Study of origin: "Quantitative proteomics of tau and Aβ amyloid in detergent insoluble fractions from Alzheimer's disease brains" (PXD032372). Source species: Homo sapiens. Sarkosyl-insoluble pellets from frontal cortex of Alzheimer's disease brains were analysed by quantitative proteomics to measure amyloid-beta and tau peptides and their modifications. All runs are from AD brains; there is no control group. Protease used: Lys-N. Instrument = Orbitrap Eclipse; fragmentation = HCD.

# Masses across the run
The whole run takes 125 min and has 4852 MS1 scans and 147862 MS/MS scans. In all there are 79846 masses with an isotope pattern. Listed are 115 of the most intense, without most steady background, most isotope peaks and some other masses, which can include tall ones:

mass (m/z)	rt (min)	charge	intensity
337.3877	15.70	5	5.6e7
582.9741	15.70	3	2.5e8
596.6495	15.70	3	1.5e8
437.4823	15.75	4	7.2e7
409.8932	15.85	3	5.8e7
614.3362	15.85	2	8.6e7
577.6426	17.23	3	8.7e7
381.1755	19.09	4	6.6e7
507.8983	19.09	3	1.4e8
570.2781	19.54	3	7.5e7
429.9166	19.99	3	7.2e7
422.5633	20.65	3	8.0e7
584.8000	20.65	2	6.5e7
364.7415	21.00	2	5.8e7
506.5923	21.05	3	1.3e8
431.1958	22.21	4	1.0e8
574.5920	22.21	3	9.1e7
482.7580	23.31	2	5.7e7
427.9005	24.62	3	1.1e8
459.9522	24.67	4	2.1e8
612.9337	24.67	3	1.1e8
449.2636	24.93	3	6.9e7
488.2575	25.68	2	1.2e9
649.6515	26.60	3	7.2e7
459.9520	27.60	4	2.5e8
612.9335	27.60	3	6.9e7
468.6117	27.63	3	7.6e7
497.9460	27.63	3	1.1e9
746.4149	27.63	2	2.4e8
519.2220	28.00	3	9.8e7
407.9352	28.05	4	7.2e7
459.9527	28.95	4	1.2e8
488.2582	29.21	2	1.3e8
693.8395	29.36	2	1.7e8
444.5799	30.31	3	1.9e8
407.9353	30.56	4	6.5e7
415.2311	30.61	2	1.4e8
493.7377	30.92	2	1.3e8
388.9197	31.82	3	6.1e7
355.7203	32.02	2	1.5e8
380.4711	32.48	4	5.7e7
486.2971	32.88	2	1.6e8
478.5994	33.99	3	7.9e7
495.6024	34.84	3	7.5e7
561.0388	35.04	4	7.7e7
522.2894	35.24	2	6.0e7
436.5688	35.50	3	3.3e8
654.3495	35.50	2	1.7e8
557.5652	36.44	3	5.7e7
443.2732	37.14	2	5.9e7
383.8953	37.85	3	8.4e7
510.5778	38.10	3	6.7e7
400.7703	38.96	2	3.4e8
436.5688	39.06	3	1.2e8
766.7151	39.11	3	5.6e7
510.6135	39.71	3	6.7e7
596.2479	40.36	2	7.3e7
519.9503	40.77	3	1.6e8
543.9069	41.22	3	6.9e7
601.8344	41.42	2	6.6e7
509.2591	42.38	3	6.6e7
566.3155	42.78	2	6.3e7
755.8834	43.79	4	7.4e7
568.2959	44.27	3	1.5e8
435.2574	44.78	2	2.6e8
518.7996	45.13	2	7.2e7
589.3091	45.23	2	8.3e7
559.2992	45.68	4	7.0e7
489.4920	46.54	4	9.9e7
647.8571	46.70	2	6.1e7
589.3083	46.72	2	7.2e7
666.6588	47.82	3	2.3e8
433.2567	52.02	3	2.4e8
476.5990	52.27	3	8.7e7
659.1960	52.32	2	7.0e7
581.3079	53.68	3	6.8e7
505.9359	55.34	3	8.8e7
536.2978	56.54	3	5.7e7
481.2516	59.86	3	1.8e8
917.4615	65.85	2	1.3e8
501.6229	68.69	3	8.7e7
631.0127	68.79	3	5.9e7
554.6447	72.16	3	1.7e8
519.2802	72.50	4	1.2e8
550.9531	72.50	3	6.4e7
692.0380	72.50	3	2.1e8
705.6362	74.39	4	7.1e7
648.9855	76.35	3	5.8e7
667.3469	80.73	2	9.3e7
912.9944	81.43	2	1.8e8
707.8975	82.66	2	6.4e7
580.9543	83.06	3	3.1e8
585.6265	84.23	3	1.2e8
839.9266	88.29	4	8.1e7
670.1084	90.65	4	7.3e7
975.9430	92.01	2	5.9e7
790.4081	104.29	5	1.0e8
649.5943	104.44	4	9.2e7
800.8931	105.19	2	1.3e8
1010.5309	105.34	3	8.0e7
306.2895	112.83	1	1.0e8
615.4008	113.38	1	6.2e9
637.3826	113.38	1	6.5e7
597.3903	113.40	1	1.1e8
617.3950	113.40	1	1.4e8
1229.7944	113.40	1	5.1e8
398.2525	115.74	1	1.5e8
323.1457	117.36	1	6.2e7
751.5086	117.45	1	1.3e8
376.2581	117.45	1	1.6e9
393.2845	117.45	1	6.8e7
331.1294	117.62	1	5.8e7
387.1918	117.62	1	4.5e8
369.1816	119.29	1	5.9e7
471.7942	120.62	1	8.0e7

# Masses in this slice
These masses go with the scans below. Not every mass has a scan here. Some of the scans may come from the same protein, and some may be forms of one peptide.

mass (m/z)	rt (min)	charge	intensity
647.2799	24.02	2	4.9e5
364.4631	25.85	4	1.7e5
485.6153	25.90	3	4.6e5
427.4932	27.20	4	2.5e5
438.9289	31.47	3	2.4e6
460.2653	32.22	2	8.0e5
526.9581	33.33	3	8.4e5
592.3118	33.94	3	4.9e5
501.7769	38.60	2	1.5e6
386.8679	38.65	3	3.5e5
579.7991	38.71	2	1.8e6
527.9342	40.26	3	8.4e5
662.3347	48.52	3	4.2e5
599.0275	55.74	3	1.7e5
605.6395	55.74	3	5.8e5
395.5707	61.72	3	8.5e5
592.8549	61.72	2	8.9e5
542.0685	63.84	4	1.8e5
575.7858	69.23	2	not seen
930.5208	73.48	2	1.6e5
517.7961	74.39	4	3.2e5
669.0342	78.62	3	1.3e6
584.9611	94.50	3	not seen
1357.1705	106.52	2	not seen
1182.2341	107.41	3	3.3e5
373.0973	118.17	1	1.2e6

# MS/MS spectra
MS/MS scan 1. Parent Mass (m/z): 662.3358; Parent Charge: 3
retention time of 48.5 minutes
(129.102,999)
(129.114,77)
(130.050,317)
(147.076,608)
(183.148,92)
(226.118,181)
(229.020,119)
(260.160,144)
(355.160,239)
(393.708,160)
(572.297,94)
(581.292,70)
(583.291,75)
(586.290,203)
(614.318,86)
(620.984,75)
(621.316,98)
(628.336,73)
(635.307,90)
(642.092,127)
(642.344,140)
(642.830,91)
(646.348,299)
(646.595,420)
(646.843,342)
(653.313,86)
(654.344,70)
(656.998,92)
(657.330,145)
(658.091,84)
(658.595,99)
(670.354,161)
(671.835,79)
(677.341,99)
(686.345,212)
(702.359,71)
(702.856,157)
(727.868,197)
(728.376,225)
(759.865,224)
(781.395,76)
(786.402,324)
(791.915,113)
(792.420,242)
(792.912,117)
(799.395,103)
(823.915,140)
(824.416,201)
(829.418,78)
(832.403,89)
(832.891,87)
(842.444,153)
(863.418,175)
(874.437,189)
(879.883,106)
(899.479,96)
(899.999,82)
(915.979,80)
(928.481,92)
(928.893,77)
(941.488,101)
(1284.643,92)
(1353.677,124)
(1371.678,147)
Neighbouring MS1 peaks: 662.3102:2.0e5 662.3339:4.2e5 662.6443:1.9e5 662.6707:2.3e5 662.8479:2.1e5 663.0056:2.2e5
Peptide: KRASPNSDDTVLSPQELQ
Conf.: 0.90
Peaks accounted for: imm. R at 129.114 | y1-17 at 130.050 | y1 at 147.076 | y2 at 260.160 | int PQE at 355.160 | b11^2+ at 586.290 | y5 at 614.318 | b12^2+ at 642.830 | b13-18^2+ at 677.341 | b13^2+ at 686.345 | b16^2+ at 863.418 | b12 at 1284.643 | b13-18 at 1353.677 | b13 at 1371.678

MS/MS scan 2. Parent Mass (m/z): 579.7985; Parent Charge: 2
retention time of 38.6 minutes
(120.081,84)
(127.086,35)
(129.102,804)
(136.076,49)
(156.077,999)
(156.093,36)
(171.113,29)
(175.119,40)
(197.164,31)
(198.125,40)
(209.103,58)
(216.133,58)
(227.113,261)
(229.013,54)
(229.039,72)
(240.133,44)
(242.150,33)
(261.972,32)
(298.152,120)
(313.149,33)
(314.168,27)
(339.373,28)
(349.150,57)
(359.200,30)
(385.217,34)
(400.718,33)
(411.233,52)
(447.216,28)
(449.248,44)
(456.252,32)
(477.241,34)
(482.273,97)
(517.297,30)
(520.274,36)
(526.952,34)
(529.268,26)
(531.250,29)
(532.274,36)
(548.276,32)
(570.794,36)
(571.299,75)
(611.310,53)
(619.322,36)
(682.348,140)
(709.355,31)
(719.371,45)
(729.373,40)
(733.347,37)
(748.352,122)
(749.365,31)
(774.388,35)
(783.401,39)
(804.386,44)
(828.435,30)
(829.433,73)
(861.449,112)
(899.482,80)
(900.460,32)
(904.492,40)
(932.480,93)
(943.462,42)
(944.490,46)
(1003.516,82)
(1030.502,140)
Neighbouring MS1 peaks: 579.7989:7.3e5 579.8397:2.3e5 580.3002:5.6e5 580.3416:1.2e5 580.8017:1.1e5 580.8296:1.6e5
Peptide: KSNFAEALAAH
Conf.: 0.99
Peaks accounted for: imm. F at 120.081 | y1 at 156.077 | b2-18 at 198.125 | y2-18 at 209.103 | b2 at 216.133 | y2 at 227.113 | y3 at 298.152 | b3-17 at 313.149 | int EAL at 314.168 | int SNF at 349.150 | y4 at 411.233 | a4 at 449.248 | b4 at 477.241 | y5 at 482.273 | b5-17 at 531.250 | b5 at 548.276 | precursor-18^2+ at 570.794 | y6 at 611.310 | y7 at 682.348 | b7 at 748.352 | y8 at 829.433 | b8 at 861.449 | b9 at 932.480 | y9 at 943.462 | b10 at 1003.516 | y10 at 1030.502

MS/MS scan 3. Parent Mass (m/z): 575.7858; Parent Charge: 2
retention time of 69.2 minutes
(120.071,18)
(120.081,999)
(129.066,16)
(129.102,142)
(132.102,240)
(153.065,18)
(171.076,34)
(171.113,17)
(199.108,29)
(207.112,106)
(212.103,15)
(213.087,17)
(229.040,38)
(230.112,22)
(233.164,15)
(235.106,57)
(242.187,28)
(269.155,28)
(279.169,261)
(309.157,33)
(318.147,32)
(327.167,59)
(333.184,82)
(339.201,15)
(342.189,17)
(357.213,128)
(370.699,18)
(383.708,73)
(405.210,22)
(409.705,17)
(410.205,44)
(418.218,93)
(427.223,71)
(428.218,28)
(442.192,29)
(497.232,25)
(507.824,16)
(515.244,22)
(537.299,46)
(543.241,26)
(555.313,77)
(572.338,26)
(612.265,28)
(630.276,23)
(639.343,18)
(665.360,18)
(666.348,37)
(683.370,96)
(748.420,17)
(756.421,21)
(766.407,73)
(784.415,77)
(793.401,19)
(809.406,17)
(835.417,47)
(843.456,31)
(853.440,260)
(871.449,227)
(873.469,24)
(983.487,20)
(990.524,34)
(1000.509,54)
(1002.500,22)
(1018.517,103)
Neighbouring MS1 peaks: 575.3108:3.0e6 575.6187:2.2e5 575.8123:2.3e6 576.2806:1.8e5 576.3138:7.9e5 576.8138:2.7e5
Peptide: no confident match
Part of the spectrum fits: KLDPTQTSFL/2 at m/z 575.31, with y1 at 132.102 | b2 at 242.187 | y2 at 279.169 | b3 at 357.213 | b5 at 555.313 | b6 at 683.370 | b7 at 784.415 | b8 at 871.449 | b9 at 1018.517

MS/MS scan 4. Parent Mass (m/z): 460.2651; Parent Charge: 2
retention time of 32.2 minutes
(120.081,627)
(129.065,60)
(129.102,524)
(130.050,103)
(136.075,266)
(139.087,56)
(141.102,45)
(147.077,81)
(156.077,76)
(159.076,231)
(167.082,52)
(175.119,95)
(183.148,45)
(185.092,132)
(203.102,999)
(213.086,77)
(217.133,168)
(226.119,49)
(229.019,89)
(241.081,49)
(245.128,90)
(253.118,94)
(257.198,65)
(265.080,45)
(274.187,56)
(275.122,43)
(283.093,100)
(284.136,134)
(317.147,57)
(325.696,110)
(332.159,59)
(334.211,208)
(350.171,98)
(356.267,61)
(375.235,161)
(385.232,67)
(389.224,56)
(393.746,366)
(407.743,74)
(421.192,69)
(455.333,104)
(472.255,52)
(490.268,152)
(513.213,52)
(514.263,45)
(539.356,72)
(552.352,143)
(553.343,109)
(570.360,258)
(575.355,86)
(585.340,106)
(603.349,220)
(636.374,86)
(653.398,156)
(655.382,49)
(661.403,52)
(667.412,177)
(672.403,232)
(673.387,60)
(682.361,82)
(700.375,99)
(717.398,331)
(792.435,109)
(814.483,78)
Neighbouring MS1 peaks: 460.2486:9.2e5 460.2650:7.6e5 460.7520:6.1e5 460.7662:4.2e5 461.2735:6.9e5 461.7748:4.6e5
Peptide: KKVVDPFS
Conf.: 0.95
Peaks accounted for: imm. F at 120.081 | y2 at 253.118 | b2 at 257.198 | b6-17^2+ at 325.696 | y3-18 at 332.159 | b6^2+ at 334.211 | y3 at 350.171 | b3 at 356.267 | b7^2+ at 407.743 | b4 at 455.333 | b5-18 at 552.352 | b5 at 570.360 | b6 at 667.412 | b7 at 814.483

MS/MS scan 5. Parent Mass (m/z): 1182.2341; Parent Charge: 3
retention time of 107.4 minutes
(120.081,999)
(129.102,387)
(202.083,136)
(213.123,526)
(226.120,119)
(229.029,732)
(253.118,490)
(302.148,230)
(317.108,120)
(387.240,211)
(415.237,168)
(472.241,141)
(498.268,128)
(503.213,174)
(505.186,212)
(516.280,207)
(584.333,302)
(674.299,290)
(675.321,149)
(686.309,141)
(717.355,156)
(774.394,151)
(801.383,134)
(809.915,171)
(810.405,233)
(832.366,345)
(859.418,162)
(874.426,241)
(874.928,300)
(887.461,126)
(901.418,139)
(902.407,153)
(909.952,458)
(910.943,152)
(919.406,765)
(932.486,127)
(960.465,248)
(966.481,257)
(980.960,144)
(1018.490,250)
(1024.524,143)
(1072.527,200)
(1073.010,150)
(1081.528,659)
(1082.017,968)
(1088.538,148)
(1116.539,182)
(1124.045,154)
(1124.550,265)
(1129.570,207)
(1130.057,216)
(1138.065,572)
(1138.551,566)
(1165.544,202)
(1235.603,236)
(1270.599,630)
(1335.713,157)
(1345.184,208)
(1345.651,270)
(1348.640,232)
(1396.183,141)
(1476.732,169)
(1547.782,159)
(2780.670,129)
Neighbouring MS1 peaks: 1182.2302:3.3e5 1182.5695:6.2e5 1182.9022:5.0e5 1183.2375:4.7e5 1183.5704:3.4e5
Peptide: KDVESDSAKQFLQAAEAIDDIPFGITSNSDVFS
Conf.: 0.99
Peaks accounted for: imm. F at 120.081 | int SN at 202.083 | b2-18 at 226.120 | y2 at 253.118 | int NSD at 317.108 | int IPFG at 415.237 | b4 at 472.241 | int PFGIT at 516.280 | b6 at 674.299 | b14^2+ at 774.394 | b15-17^2+ at 801.383 | b15^2+ at 809.915 | b8 at 832.366 | b16^2+ at 874.426 | b16^2+ 13C at 874.928 | b17-17^2+ at 901.418 | b17^2+ at 909.952 | b9 at 960.465 | b18^2+ at 966.481 | b20-18^2+ at 1072.527 | b20-17^2+ at 1073.010 | b20^2+ at 1081.528 | b10 at 1088.538 | b21^2+ at 1138.065 | b11 at 1235.603 | y12 at 1270.599 | b25^2+ at 1345.184 | y25-17^2+ at 1348.640 | b13 at 1476.732 | b14 at 1547.782

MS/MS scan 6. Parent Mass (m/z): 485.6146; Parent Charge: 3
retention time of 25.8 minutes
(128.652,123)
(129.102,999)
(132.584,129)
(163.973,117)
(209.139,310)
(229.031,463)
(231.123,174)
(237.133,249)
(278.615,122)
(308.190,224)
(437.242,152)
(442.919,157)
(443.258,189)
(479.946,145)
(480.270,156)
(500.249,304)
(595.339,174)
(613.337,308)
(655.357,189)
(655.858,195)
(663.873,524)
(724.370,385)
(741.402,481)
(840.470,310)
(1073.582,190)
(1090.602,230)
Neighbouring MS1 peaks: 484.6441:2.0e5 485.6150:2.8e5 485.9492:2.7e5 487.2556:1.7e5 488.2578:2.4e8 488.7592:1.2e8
Peptide: KHVLHVQLNRPN
Conf.: 0.99
Peaks accounted for: int HV-28 at 209.139 | int HV at 237.133 | b5^2+ at 308.190 | y11^3+ at 442.919 | precursor-17^3+ at 479.946 | y4 at 500.249 | y10^2+ at 595.339 | y5 at 613.337 | y11-17^2+ at 655.357 | y11-17^2+ 13C at 655.858 | y11^2+ at 663.873 | y6-17 at 724.370 | y6 at 741.402 | y7 at 840.470 | y9-17 at 1073.582 | y9 at 1090.602

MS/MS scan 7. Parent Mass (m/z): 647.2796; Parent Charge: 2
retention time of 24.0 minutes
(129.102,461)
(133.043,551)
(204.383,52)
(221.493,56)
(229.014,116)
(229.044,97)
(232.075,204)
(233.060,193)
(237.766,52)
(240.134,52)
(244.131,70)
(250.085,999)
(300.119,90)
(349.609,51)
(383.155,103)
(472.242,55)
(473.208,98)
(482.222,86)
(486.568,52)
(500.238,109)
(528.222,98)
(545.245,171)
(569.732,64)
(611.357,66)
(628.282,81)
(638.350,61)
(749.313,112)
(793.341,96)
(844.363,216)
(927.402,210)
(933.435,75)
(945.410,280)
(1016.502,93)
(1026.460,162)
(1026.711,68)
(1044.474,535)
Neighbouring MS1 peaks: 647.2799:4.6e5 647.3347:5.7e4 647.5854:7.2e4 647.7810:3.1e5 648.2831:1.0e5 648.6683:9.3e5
Peptide: KQC[+57.0215]QPSDTVC[+57.0215]A
Conf.: 0.90
Peaks accounted for: imm. C(cam) at 133.043 | y2-18 at 232.075 | b2-17 at 240.134 | y2 at 250.085 | int PSD at 300.119 | b8^2+ at 473.208 | int PSDTV at 500.238 | b4-17 at 528.222 | b4 at 545.245 | y7 at 749.313 | b7 at 844.363 | b8-18 at 927.402 | b8 at 945.410 | b9-18 at 1026.460 | b9 at 1044.474

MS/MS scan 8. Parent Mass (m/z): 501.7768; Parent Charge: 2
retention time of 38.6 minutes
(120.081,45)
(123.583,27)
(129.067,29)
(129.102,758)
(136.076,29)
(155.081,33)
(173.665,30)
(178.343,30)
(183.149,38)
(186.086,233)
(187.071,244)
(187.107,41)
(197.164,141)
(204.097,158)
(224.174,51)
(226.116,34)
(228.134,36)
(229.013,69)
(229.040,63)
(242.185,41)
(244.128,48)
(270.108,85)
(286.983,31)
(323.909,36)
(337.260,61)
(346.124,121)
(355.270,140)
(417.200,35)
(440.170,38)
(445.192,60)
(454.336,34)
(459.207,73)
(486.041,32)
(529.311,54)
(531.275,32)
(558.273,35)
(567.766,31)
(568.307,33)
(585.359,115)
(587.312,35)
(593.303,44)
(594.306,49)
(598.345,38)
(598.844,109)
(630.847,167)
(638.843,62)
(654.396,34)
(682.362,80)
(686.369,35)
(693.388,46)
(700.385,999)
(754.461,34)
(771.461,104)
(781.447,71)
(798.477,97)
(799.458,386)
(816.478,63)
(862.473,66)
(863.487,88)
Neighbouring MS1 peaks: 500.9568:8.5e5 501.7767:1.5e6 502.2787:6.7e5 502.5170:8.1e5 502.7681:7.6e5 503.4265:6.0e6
Peptide: KLITEDVQG
Conf.: 0.99
Peaks accounted for: y2-18 at 186.086 | y2-17 at 187.071 | y2 at 204.097 | b2-18 at 224.174 | b2 at 242.185 | b3-18 at 337.260 | int TED at 346.124 | b3 at 355.270 | int TEDV at 445.192 | int ITED at 459.207 | b5 at 585.359 | b6 at 700.385 | a7 at 771.461 | b7-18 at 781.447 | b7 at 799.458

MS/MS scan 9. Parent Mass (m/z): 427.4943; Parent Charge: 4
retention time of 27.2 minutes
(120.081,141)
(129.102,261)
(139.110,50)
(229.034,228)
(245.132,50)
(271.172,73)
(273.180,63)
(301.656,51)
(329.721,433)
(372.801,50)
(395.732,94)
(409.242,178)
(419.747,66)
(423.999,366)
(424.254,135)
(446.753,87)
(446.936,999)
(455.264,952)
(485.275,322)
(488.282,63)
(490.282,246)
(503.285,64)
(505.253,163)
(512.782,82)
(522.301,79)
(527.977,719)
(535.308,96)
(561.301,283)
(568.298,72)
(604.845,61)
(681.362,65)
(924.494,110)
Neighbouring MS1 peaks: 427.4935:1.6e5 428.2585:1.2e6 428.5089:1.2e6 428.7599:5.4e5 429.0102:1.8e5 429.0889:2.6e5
Peptide: KKTLDPDPAIRRPAE
Conf.: 0.90
Peaks accounted for: b2^2+ at 129.102 | y8-17^2+ at 446.753 | y8^2+ at 455.264 | y9^2+ at 512.782 | y10^2+ at 561.301

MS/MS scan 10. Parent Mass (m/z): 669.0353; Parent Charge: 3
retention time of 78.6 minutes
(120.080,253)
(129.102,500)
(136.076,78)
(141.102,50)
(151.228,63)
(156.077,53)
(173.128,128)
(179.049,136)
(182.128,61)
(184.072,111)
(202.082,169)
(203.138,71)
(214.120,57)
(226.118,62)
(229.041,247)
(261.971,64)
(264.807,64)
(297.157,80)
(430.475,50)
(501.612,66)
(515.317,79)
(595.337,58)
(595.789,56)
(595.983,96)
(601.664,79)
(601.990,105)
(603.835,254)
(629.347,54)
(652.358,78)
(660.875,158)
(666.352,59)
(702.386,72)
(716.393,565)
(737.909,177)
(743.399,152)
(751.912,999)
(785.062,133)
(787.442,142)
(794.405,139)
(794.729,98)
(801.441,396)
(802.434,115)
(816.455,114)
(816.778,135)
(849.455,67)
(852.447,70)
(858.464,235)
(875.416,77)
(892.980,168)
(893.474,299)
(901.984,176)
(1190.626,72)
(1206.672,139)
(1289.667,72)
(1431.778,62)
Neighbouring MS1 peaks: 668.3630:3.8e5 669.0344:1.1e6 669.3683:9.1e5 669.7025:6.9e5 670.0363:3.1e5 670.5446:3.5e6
Peptide: KALTTMGFRLSPQAVNSIA
Conf.: 0.90
Peaks accounted for: imm. F at 120.080 | b2-18 at 182.128 | int NS-18 at 184.072 | int NS at 202.082 | y2 at 203.138 | int VN at 214.120 | int PQ at 226.118 | int PQA at 297.157 | b5 at 515.317 | b11^2+ at 603.835 | b12^2+ at 652.358 | y7 at 702.386 | b13^2+ at 716.393 | b14-17^2+ at 743.399 | b14^2+ at 751.912 | b15^2+ at 801.441 | b16-18^2+ at 849.455 | b16^2+ at 858.464 | b17-18^2+ at 892.980 | b17-17^2+ at 893.474 | b17^2+ at 901.984 | b11 at 1206.672 | b13 at 1431.778

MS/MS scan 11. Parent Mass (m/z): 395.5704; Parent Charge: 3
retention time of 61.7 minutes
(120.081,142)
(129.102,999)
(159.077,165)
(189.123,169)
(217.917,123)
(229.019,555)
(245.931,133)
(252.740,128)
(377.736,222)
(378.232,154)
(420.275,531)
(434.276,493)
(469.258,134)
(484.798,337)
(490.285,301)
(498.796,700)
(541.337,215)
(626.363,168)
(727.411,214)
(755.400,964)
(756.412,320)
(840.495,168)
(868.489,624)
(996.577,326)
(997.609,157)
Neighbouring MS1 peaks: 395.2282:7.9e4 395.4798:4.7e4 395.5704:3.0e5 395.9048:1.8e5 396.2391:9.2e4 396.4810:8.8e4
Peptide: KIADRLGLELG
Conf.: 0.90
Peaks accounted for: y2 at 189.123 | b7^2+ at 377.736 | b8^2+ at 434.276 | b9-17^2+ at 490.285 | b9^2+ at 498.796 | b9 at 996.577

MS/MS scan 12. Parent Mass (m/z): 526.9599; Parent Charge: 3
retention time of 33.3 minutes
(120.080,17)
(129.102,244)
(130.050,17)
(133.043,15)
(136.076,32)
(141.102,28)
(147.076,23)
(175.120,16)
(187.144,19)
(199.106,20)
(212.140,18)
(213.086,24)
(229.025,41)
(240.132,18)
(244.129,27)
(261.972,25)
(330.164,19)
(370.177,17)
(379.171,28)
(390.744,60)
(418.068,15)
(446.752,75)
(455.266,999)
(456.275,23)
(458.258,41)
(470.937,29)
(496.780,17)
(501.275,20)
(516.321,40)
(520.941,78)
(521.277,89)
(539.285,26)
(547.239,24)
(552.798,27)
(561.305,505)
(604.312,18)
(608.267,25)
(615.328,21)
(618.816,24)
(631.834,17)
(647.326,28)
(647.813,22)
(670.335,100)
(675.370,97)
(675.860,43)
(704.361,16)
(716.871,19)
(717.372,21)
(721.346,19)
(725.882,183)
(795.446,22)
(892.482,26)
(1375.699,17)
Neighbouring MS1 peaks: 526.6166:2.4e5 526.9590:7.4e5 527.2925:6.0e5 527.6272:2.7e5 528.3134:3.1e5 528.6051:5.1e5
Peptide: KTLDPDPAIRRPAE
Conf.: 0.90
Peaks accounted for: y1-18 at 130.050 | b2-18 at 212.140 | int DP at 213.086 | int TLD at 330.164 | y8-17^2+ at 446.752 | y8^2+ at 455.266 | b4 at 458.258 | precursor-17^3+ at 521.277 | y10-17^2+ at 552.798 | y10^2+ at 561.305 | y11^2+ at 618.816 | b6 at 670.335 | y13-18^2+ at 716.871 | y13-17^2+ at 717.372 | y13^2+ at 725.882 | y7-17 at 795.446 | y8-17 at 892.482

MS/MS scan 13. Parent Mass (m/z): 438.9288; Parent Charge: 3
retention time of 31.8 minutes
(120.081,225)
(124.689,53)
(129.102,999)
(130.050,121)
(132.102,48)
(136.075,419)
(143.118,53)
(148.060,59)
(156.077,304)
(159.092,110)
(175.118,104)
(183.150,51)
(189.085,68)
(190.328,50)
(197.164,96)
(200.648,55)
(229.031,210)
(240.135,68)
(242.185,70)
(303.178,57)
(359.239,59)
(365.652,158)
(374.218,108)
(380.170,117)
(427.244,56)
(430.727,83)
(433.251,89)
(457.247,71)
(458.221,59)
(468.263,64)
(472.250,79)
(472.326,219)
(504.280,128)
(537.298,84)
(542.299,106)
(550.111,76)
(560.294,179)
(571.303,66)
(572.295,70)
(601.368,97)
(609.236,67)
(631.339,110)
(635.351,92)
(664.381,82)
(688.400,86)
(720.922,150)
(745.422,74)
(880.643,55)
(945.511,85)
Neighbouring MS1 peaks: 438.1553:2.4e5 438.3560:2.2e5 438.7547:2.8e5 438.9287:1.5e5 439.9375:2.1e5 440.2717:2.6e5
Peptide: KLKAEGSEIRLA
Conf.: 0.90
Peaks accounted for: b2 at 242.185 | y3 at 359.239 | precursor-17^3+ at 433.251 | y4 at 472.326 | y10^2+ at 537.298 | y5 at 601.368 | y6 at 688.400 | y7 at 745.422 | y9 at 945.511

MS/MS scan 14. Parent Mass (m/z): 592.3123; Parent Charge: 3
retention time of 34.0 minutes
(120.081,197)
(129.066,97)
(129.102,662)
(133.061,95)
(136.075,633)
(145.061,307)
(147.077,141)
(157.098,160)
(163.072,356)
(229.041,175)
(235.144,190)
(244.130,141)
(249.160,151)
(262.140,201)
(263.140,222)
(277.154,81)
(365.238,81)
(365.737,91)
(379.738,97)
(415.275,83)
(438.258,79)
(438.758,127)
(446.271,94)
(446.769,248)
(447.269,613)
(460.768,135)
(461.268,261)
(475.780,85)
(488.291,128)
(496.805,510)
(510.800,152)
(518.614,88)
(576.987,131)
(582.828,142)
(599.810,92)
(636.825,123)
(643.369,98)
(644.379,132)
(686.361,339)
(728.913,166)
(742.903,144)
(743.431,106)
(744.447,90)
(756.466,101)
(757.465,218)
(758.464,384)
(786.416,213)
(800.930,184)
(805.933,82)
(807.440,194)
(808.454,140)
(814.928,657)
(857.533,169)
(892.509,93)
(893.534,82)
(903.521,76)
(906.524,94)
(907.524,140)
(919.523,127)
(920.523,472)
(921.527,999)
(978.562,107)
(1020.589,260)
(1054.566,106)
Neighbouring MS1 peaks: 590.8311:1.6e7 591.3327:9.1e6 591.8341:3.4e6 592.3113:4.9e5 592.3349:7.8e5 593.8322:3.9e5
Peptide: KISRDADC[+57.0215]RAVVISGAG
Conf.: 0.90
Peaks accounted for: y2-18 at 129.066 | y2 at 147.077 | b11^2+ at 636.825 | b12^2+ at 686.361 | b13^2+ at 742.903 | b7 at 786.416 | b15-18^2+ at 805.933 | b15^2+ at 814.928

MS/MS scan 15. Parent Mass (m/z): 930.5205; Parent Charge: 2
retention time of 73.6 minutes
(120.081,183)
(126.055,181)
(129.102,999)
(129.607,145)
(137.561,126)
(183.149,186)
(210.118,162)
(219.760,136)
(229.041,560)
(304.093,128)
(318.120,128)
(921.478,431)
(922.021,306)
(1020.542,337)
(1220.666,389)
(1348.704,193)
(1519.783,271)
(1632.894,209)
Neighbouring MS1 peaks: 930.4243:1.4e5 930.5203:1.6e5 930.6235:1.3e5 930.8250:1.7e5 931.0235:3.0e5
Peptide: KVIGNQSLVNELAFTAR
Conf.: 0.90
Peaks accounted for: imm. F at 120.081 | y8 at 921.478 | precursor-17^2+ at 922.021 | y9 at 1020.542 | y11 at 1220.666 | y12 at 1348.704 | y14 at 1519.783 | y15 at 1632.894

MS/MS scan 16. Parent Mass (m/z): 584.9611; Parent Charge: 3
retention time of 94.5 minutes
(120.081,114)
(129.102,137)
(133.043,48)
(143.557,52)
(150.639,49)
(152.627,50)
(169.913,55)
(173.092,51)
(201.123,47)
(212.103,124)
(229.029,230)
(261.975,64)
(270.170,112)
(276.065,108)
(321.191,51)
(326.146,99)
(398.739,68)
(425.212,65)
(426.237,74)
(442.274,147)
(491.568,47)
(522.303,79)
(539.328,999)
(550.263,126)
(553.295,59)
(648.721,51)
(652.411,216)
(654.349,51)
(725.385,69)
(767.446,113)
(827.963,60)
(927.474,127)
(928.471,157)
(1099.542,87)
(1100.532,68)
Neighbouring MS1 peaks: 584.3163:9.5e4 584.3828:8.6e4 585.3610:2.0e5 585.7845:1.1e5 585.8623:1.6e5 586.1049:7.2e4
Peptide: no confident match

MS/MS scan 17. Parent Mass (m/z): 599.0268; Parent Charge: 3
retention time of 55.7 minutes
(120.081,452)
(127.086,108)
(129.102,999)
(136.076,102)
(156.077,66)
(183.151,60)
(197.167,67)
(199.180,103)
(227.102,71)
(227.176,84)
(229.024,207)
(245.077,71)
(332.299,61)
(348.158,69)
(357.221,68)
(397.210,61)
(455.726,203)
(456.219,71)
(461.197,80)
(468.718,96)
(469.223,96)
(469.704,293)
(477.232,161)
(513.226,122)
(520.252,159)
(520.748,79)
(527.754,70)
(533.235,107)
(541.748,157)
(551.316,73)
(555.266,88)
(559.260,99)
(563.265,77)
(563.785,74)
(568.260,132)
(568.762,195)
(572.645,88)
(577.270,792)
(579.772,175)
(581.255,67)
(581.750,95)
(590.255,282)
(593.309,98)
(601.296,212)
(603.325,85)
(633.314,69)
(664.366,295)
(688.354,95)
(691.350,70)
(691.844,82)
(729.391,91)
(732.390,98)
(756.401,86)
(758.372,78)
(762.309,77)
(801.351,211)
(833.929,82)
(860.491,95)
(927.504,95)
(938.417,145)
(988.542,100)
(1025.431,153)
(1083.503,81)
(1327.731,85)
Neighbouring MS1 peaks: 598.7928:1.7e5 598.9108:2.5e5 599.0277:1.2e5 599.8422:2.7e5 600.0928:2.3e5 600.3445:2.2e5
Peptide: KIIIPEIQKVSGNVEK
Conf.: 0.90
Peaks accounted for: y1-18 at 129.102 | y10^2+ at 551.316 | y6 at 633.314 | y12^2+ at 664.366 | y7 at 732.390 | y8 at 860.491 | y9 at 988.542 | y12 at 1327.731

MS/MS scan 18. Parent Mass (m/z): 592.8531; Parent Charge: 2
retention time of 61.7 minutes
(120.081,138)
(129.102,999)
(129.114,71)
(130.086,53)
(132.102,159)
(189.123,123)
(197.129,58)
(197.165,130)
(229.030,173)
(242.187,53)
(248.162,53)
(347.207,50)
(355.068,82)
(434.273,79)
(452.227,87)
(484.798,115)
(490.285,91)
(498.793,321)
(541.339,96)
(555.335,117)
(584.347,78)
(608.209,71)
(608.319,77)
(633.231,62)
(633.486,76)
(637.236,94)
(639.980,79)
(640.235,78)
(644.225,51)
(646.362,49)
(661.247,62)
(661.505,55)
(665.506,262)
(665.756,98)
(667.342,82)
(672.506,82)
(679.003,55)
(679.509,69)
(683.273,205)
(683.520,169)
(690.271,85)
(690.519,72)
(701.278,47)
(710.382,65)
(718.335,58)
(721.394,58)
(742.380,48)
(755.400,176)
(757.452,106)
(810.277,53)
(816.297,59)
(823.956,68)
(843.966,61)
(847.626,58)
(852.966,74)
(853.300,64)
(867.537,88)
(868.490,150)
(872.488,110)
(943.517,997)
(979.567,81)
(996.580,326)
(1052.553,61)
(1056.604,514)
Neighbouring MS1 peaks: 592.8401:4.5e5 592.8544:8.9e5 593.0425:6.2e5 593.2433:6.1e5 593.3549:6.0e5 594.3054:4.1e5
Same neutral mass as scan 11, in a different charge state and at about the same time. The peaks in common include that scan's b8^2+, b9, b9^2+ and y2.
Peptide: KIADRLGLELG
Conf.: 0.99
Peaks accounted for: imm. R at 129.114 | y2 at 189.123 | b2 at 242.187 | b8^2+ at 434.273 | b9-17^2+ at 490.285 | b9^2+ at 498.793 | b10^2+ at 555.335 | b5 at 584.347 | y7 at 757.452 | b8 at 867.537 | y8 at 872.488 | y9 at 943.517 | b9-17 at 979.567 | b9 at 996.580 | y10 at 1056.604

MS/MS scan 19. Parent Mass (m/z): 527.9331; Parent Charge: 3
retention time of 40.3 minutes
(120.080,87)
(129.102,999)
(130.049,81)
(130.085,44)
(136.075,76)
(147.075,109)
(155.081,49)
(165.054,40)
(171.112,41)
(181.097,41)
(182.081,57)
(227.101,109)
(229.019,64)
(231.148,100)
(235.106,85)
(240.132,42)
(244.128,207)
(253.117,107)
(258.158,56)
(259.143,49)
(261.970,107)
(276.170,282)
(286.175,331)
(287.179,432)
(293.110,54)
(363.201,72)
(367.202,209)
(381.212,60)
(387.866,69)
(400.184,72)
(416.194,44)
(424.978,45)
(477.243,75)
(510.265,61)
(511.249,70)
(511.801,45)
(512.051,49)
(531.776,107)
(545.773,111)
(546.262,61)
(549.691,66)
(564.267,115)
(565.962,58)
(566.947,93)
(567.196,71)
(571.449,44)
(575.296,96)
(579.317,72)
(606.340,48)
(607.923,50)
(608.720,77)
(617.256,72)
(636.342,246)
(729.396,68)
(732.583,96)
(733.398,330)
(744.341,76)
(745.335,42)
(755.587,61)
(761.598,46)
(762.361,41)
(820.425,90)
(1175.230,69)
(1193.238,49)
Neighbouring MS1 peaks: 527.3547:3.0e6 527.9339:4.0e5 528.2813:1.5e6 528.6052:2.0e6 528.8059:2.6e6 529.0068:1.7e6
Peptide: KSSSSSPTSPGSFRGL
Conf.: 0.90
Peaks accounted for: imm. F at 120.080 | y2-18 at 171.112 | y7^2+ at 367.202 | b9-18^2+ at 416.194 | b6 at 564.267 | y5 at 579.317 | y6 at 636.342 | y7 at 733.398 | b8-18 at 744.341 | b8-17 at 745.335 | b8 at 762.361 | y8 at 820.425

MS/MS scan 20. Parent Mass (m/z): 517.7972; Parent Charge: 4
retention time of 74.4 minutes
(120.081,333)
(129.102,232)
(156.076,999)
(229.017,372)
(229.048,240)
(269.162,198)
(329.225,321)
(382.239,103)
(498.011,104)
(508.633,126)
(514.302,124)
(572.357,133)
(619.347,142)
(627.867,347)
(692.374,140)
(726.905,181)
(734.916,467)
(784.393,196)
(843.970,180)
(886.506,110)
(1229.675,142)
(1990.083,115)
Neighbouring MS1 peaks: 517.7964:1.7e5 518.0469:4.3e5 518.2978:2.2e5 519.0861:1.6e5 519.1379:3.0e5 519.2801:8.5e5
Peptide: KRVTSIADRLNVDFALIH
Conf.: 0.90
Peaks accounted for: imm. F at 120.081 | y1 at 156.076 | y2 at 269.162 | b9^2+ at 514.302 | b5 at 572.357 | b11-17^2+ at 619.347 | b11^2+ at 627.867 | y12^2+ at 692.374 | b13^2+ at 734.916 | b15^2+ at 843.970

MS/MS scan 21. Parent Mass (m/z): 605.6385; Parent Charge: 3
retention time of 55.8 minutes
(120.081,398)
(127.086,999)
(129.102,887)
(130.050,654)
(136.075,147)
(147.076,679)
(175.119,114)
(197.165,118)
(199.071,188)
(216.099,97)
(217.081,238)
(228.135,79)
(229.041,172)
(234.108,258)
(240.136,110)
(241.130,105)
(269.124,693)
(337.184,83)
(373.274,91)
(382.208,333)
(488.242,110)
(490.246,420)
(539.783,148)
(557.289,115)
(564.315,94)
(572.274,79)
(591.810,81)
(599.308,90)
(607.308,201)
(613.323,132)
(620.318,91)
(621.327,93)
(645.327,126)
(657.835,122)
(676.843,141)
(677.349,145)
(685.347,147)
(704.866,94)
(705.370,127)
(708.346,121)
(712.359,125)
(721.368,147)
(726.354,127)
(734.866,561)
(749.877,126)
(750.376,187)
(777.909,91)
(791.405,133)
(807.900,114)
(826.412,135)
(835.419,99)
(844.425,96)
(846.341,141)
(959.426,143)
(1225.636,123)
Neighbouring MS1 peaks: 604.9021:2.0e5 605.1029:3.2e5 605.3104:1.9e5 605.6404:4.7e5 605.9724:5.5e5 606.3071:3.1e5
Peptide: [+57.0215]-PNIKIFSGSSHQDLSQ
Conf.: 0.35
Peaks accounted for: imm. F at 120.081 | a1 at 127.086 | y1-17 at 130.050 | y1 at 147.076 | y2-18 at 216.099 | y2-17 at 217.081 | int NI at 228.135 | y2 at 234.108 | a2 at 241.130 | b2 at 269.124 | b3 at 382.208 | y5-18 at 572.274 | b11^2+ at 613.323 | b12^2+ at 677.349 | y13-18^2+ at 708.346 | b13-17^2+ at 726.354 | b13^2+ at 734.866 | b14^2+ at 791.405 | b15-17^2+ at 826.412 | b11 at 1225.636

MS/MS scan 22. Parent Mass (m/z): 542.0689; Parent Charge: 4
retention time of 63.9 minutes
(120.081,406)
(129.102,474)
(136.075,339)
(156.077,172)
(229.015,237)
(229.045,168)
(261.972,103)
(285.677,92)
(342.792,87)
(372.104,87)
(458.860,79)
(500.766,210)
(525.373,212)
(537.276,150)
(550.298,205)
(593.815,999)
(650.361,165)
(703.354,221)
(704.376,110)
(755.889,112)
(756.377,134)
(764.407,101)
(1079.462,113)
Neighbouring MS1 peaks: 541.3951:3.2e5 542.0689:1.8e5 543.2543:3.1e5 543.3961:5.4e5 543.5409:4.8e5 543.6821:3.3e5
Peptide: KALIVLNNLSVNAENQRRL
Conf.: 0.90
Peaks accounted for: y8^2+ at 500.766 | b5 at 525.373 | y9^2+ at 550.298 | y10^2+ at 593.815 | y11^2+ at 650.361 | y13-17^2+ at 755.889 | y13^2+ at 764.407

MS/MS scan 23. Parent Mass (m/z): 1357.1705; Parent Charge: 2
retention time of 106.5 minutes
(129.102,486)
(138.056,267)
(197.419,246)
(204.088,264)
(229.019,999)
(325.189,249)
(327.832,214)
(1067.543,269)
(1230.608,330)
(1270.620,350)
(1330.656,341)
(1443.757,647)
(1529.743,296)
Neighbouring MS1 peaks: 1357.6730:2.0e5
Peptide: KQFLQAAEAIDDIPFGITSNSDVFS
Conf.: 0.60
Peaks accounted for: y12 at 1270.620 | b12 at 1330.656 | b13 at 1443.757

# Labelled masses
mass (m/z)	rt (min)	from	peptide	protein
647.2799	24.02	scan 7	KQC[+57.0215]QPSDTVC[+57.0215]A	LY6H
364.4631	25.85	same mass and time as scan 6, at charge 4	KHVLHVQLNRPN	ECH1
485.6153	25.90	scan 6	KHVLHVQLNRPN	ECH1
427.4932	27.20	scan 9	KKTLDPDPAIRRPAE	CSE1L
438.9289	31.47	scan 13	KLKAEGSEIRLA	P4HB
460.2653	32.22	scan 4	KKVVDPFS	RPS3A
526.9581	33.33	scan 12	KTLDPDPAIRRPAE	CSE1L
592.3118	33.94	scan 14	KISRDADC[+57.0215]RAVVISGAG	ECH1
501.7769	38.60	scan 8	KLITEDVQG	RPS3A
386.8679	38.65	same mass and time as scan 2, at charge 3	KSNFAEALAAH	P4HB
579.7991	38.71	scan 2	KSNFAEALAAH	P4HB
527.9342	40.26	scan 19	KSSSSSPTSPGSFRGL	DCLK2
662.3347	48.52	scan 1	KRASPNSDDTVLSPQELQ	ARMCX3
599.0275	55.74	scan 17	KIIIPEIQKVSGNVEK	CSE1L
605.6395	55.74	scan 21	[+57.0215]-PNIKIFSGSSHQDLSQ (only a guess)	PRPS1 (or a close relative), if the peptide is right
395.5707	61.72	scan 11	KIADRLGLELG	PRPS1 (or a close relative)
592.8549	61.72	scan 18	KIADRLGLELG	PRPS1 (or a close relative)
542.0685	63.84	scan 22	KALIVLNNLSVNAENQRRL	ARMCX3
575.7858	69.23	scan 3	unlabelled	-
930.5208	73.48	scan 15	KVIGNQSLVNELAFTAR	ECH1
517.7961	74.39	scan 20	KRVTSIADRLNVDFALIH	PRPS1
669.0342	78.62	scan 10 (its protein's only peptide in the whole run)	KALTTMGFRLSPQAVNSIA	SRI (rests on one peptide)
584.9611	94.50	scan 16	unlabelled	-
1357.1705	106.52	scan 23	KQFLQAAEAIDDIPFGITSNSDVFS (uncertain)	P4HB, if the peptide is right
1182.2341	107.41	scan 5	KDVESDSAKQFLQAAEAIDDIPFGITSNSDVFS	P4HB
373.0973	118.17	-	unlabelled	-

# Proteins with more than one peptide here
- Scans 1 and 22: 2 peptides of Armadillo repeat-containing X-linked protein 3 (ARMCX3, Q9UH62). These scans cover residues 107-124 and 182-200 of its 379 residues.
- Scans 2, 5 and 13: 3 peptides of Protein disulfide-isomerase (P4HB, P07237). These scans cover residues 31-41, 69-80 and 162-194 of its 508 residues. Scan 23 may belong here too.
- Scans 4 and 8: 2 peptides of Small ribosomal subunit protein eS1 (RPS3A, P61247). These scans cover residues 19-26 and 85-93 of its 264 residues.
- Scans 6, 14 and 15: 3 peptides of Delta(3,5)-Delta(2,4)-dienoyl-CoA isomerase, mitochondrial (ECH1, Q13011). These scans cover residues 65-76, 95-111 and 214-230 of its 328 residues.
- Scans 9, 12 and 17: 3 peptides of Exportin-2 (CSE1L, P55060). These scans cover residues 16-30 and 824-839 of its 971 residues.
- Scans 11, 18 and 20: 2 peptides of Ribose-phosphate pyrophosphokinase 1 (PRPS1, P60891). These scans cover residues 18-28 and 176-193 of its 318 residues. 1 of the peptides could also come from a close relative. Scan 21 may belong here too.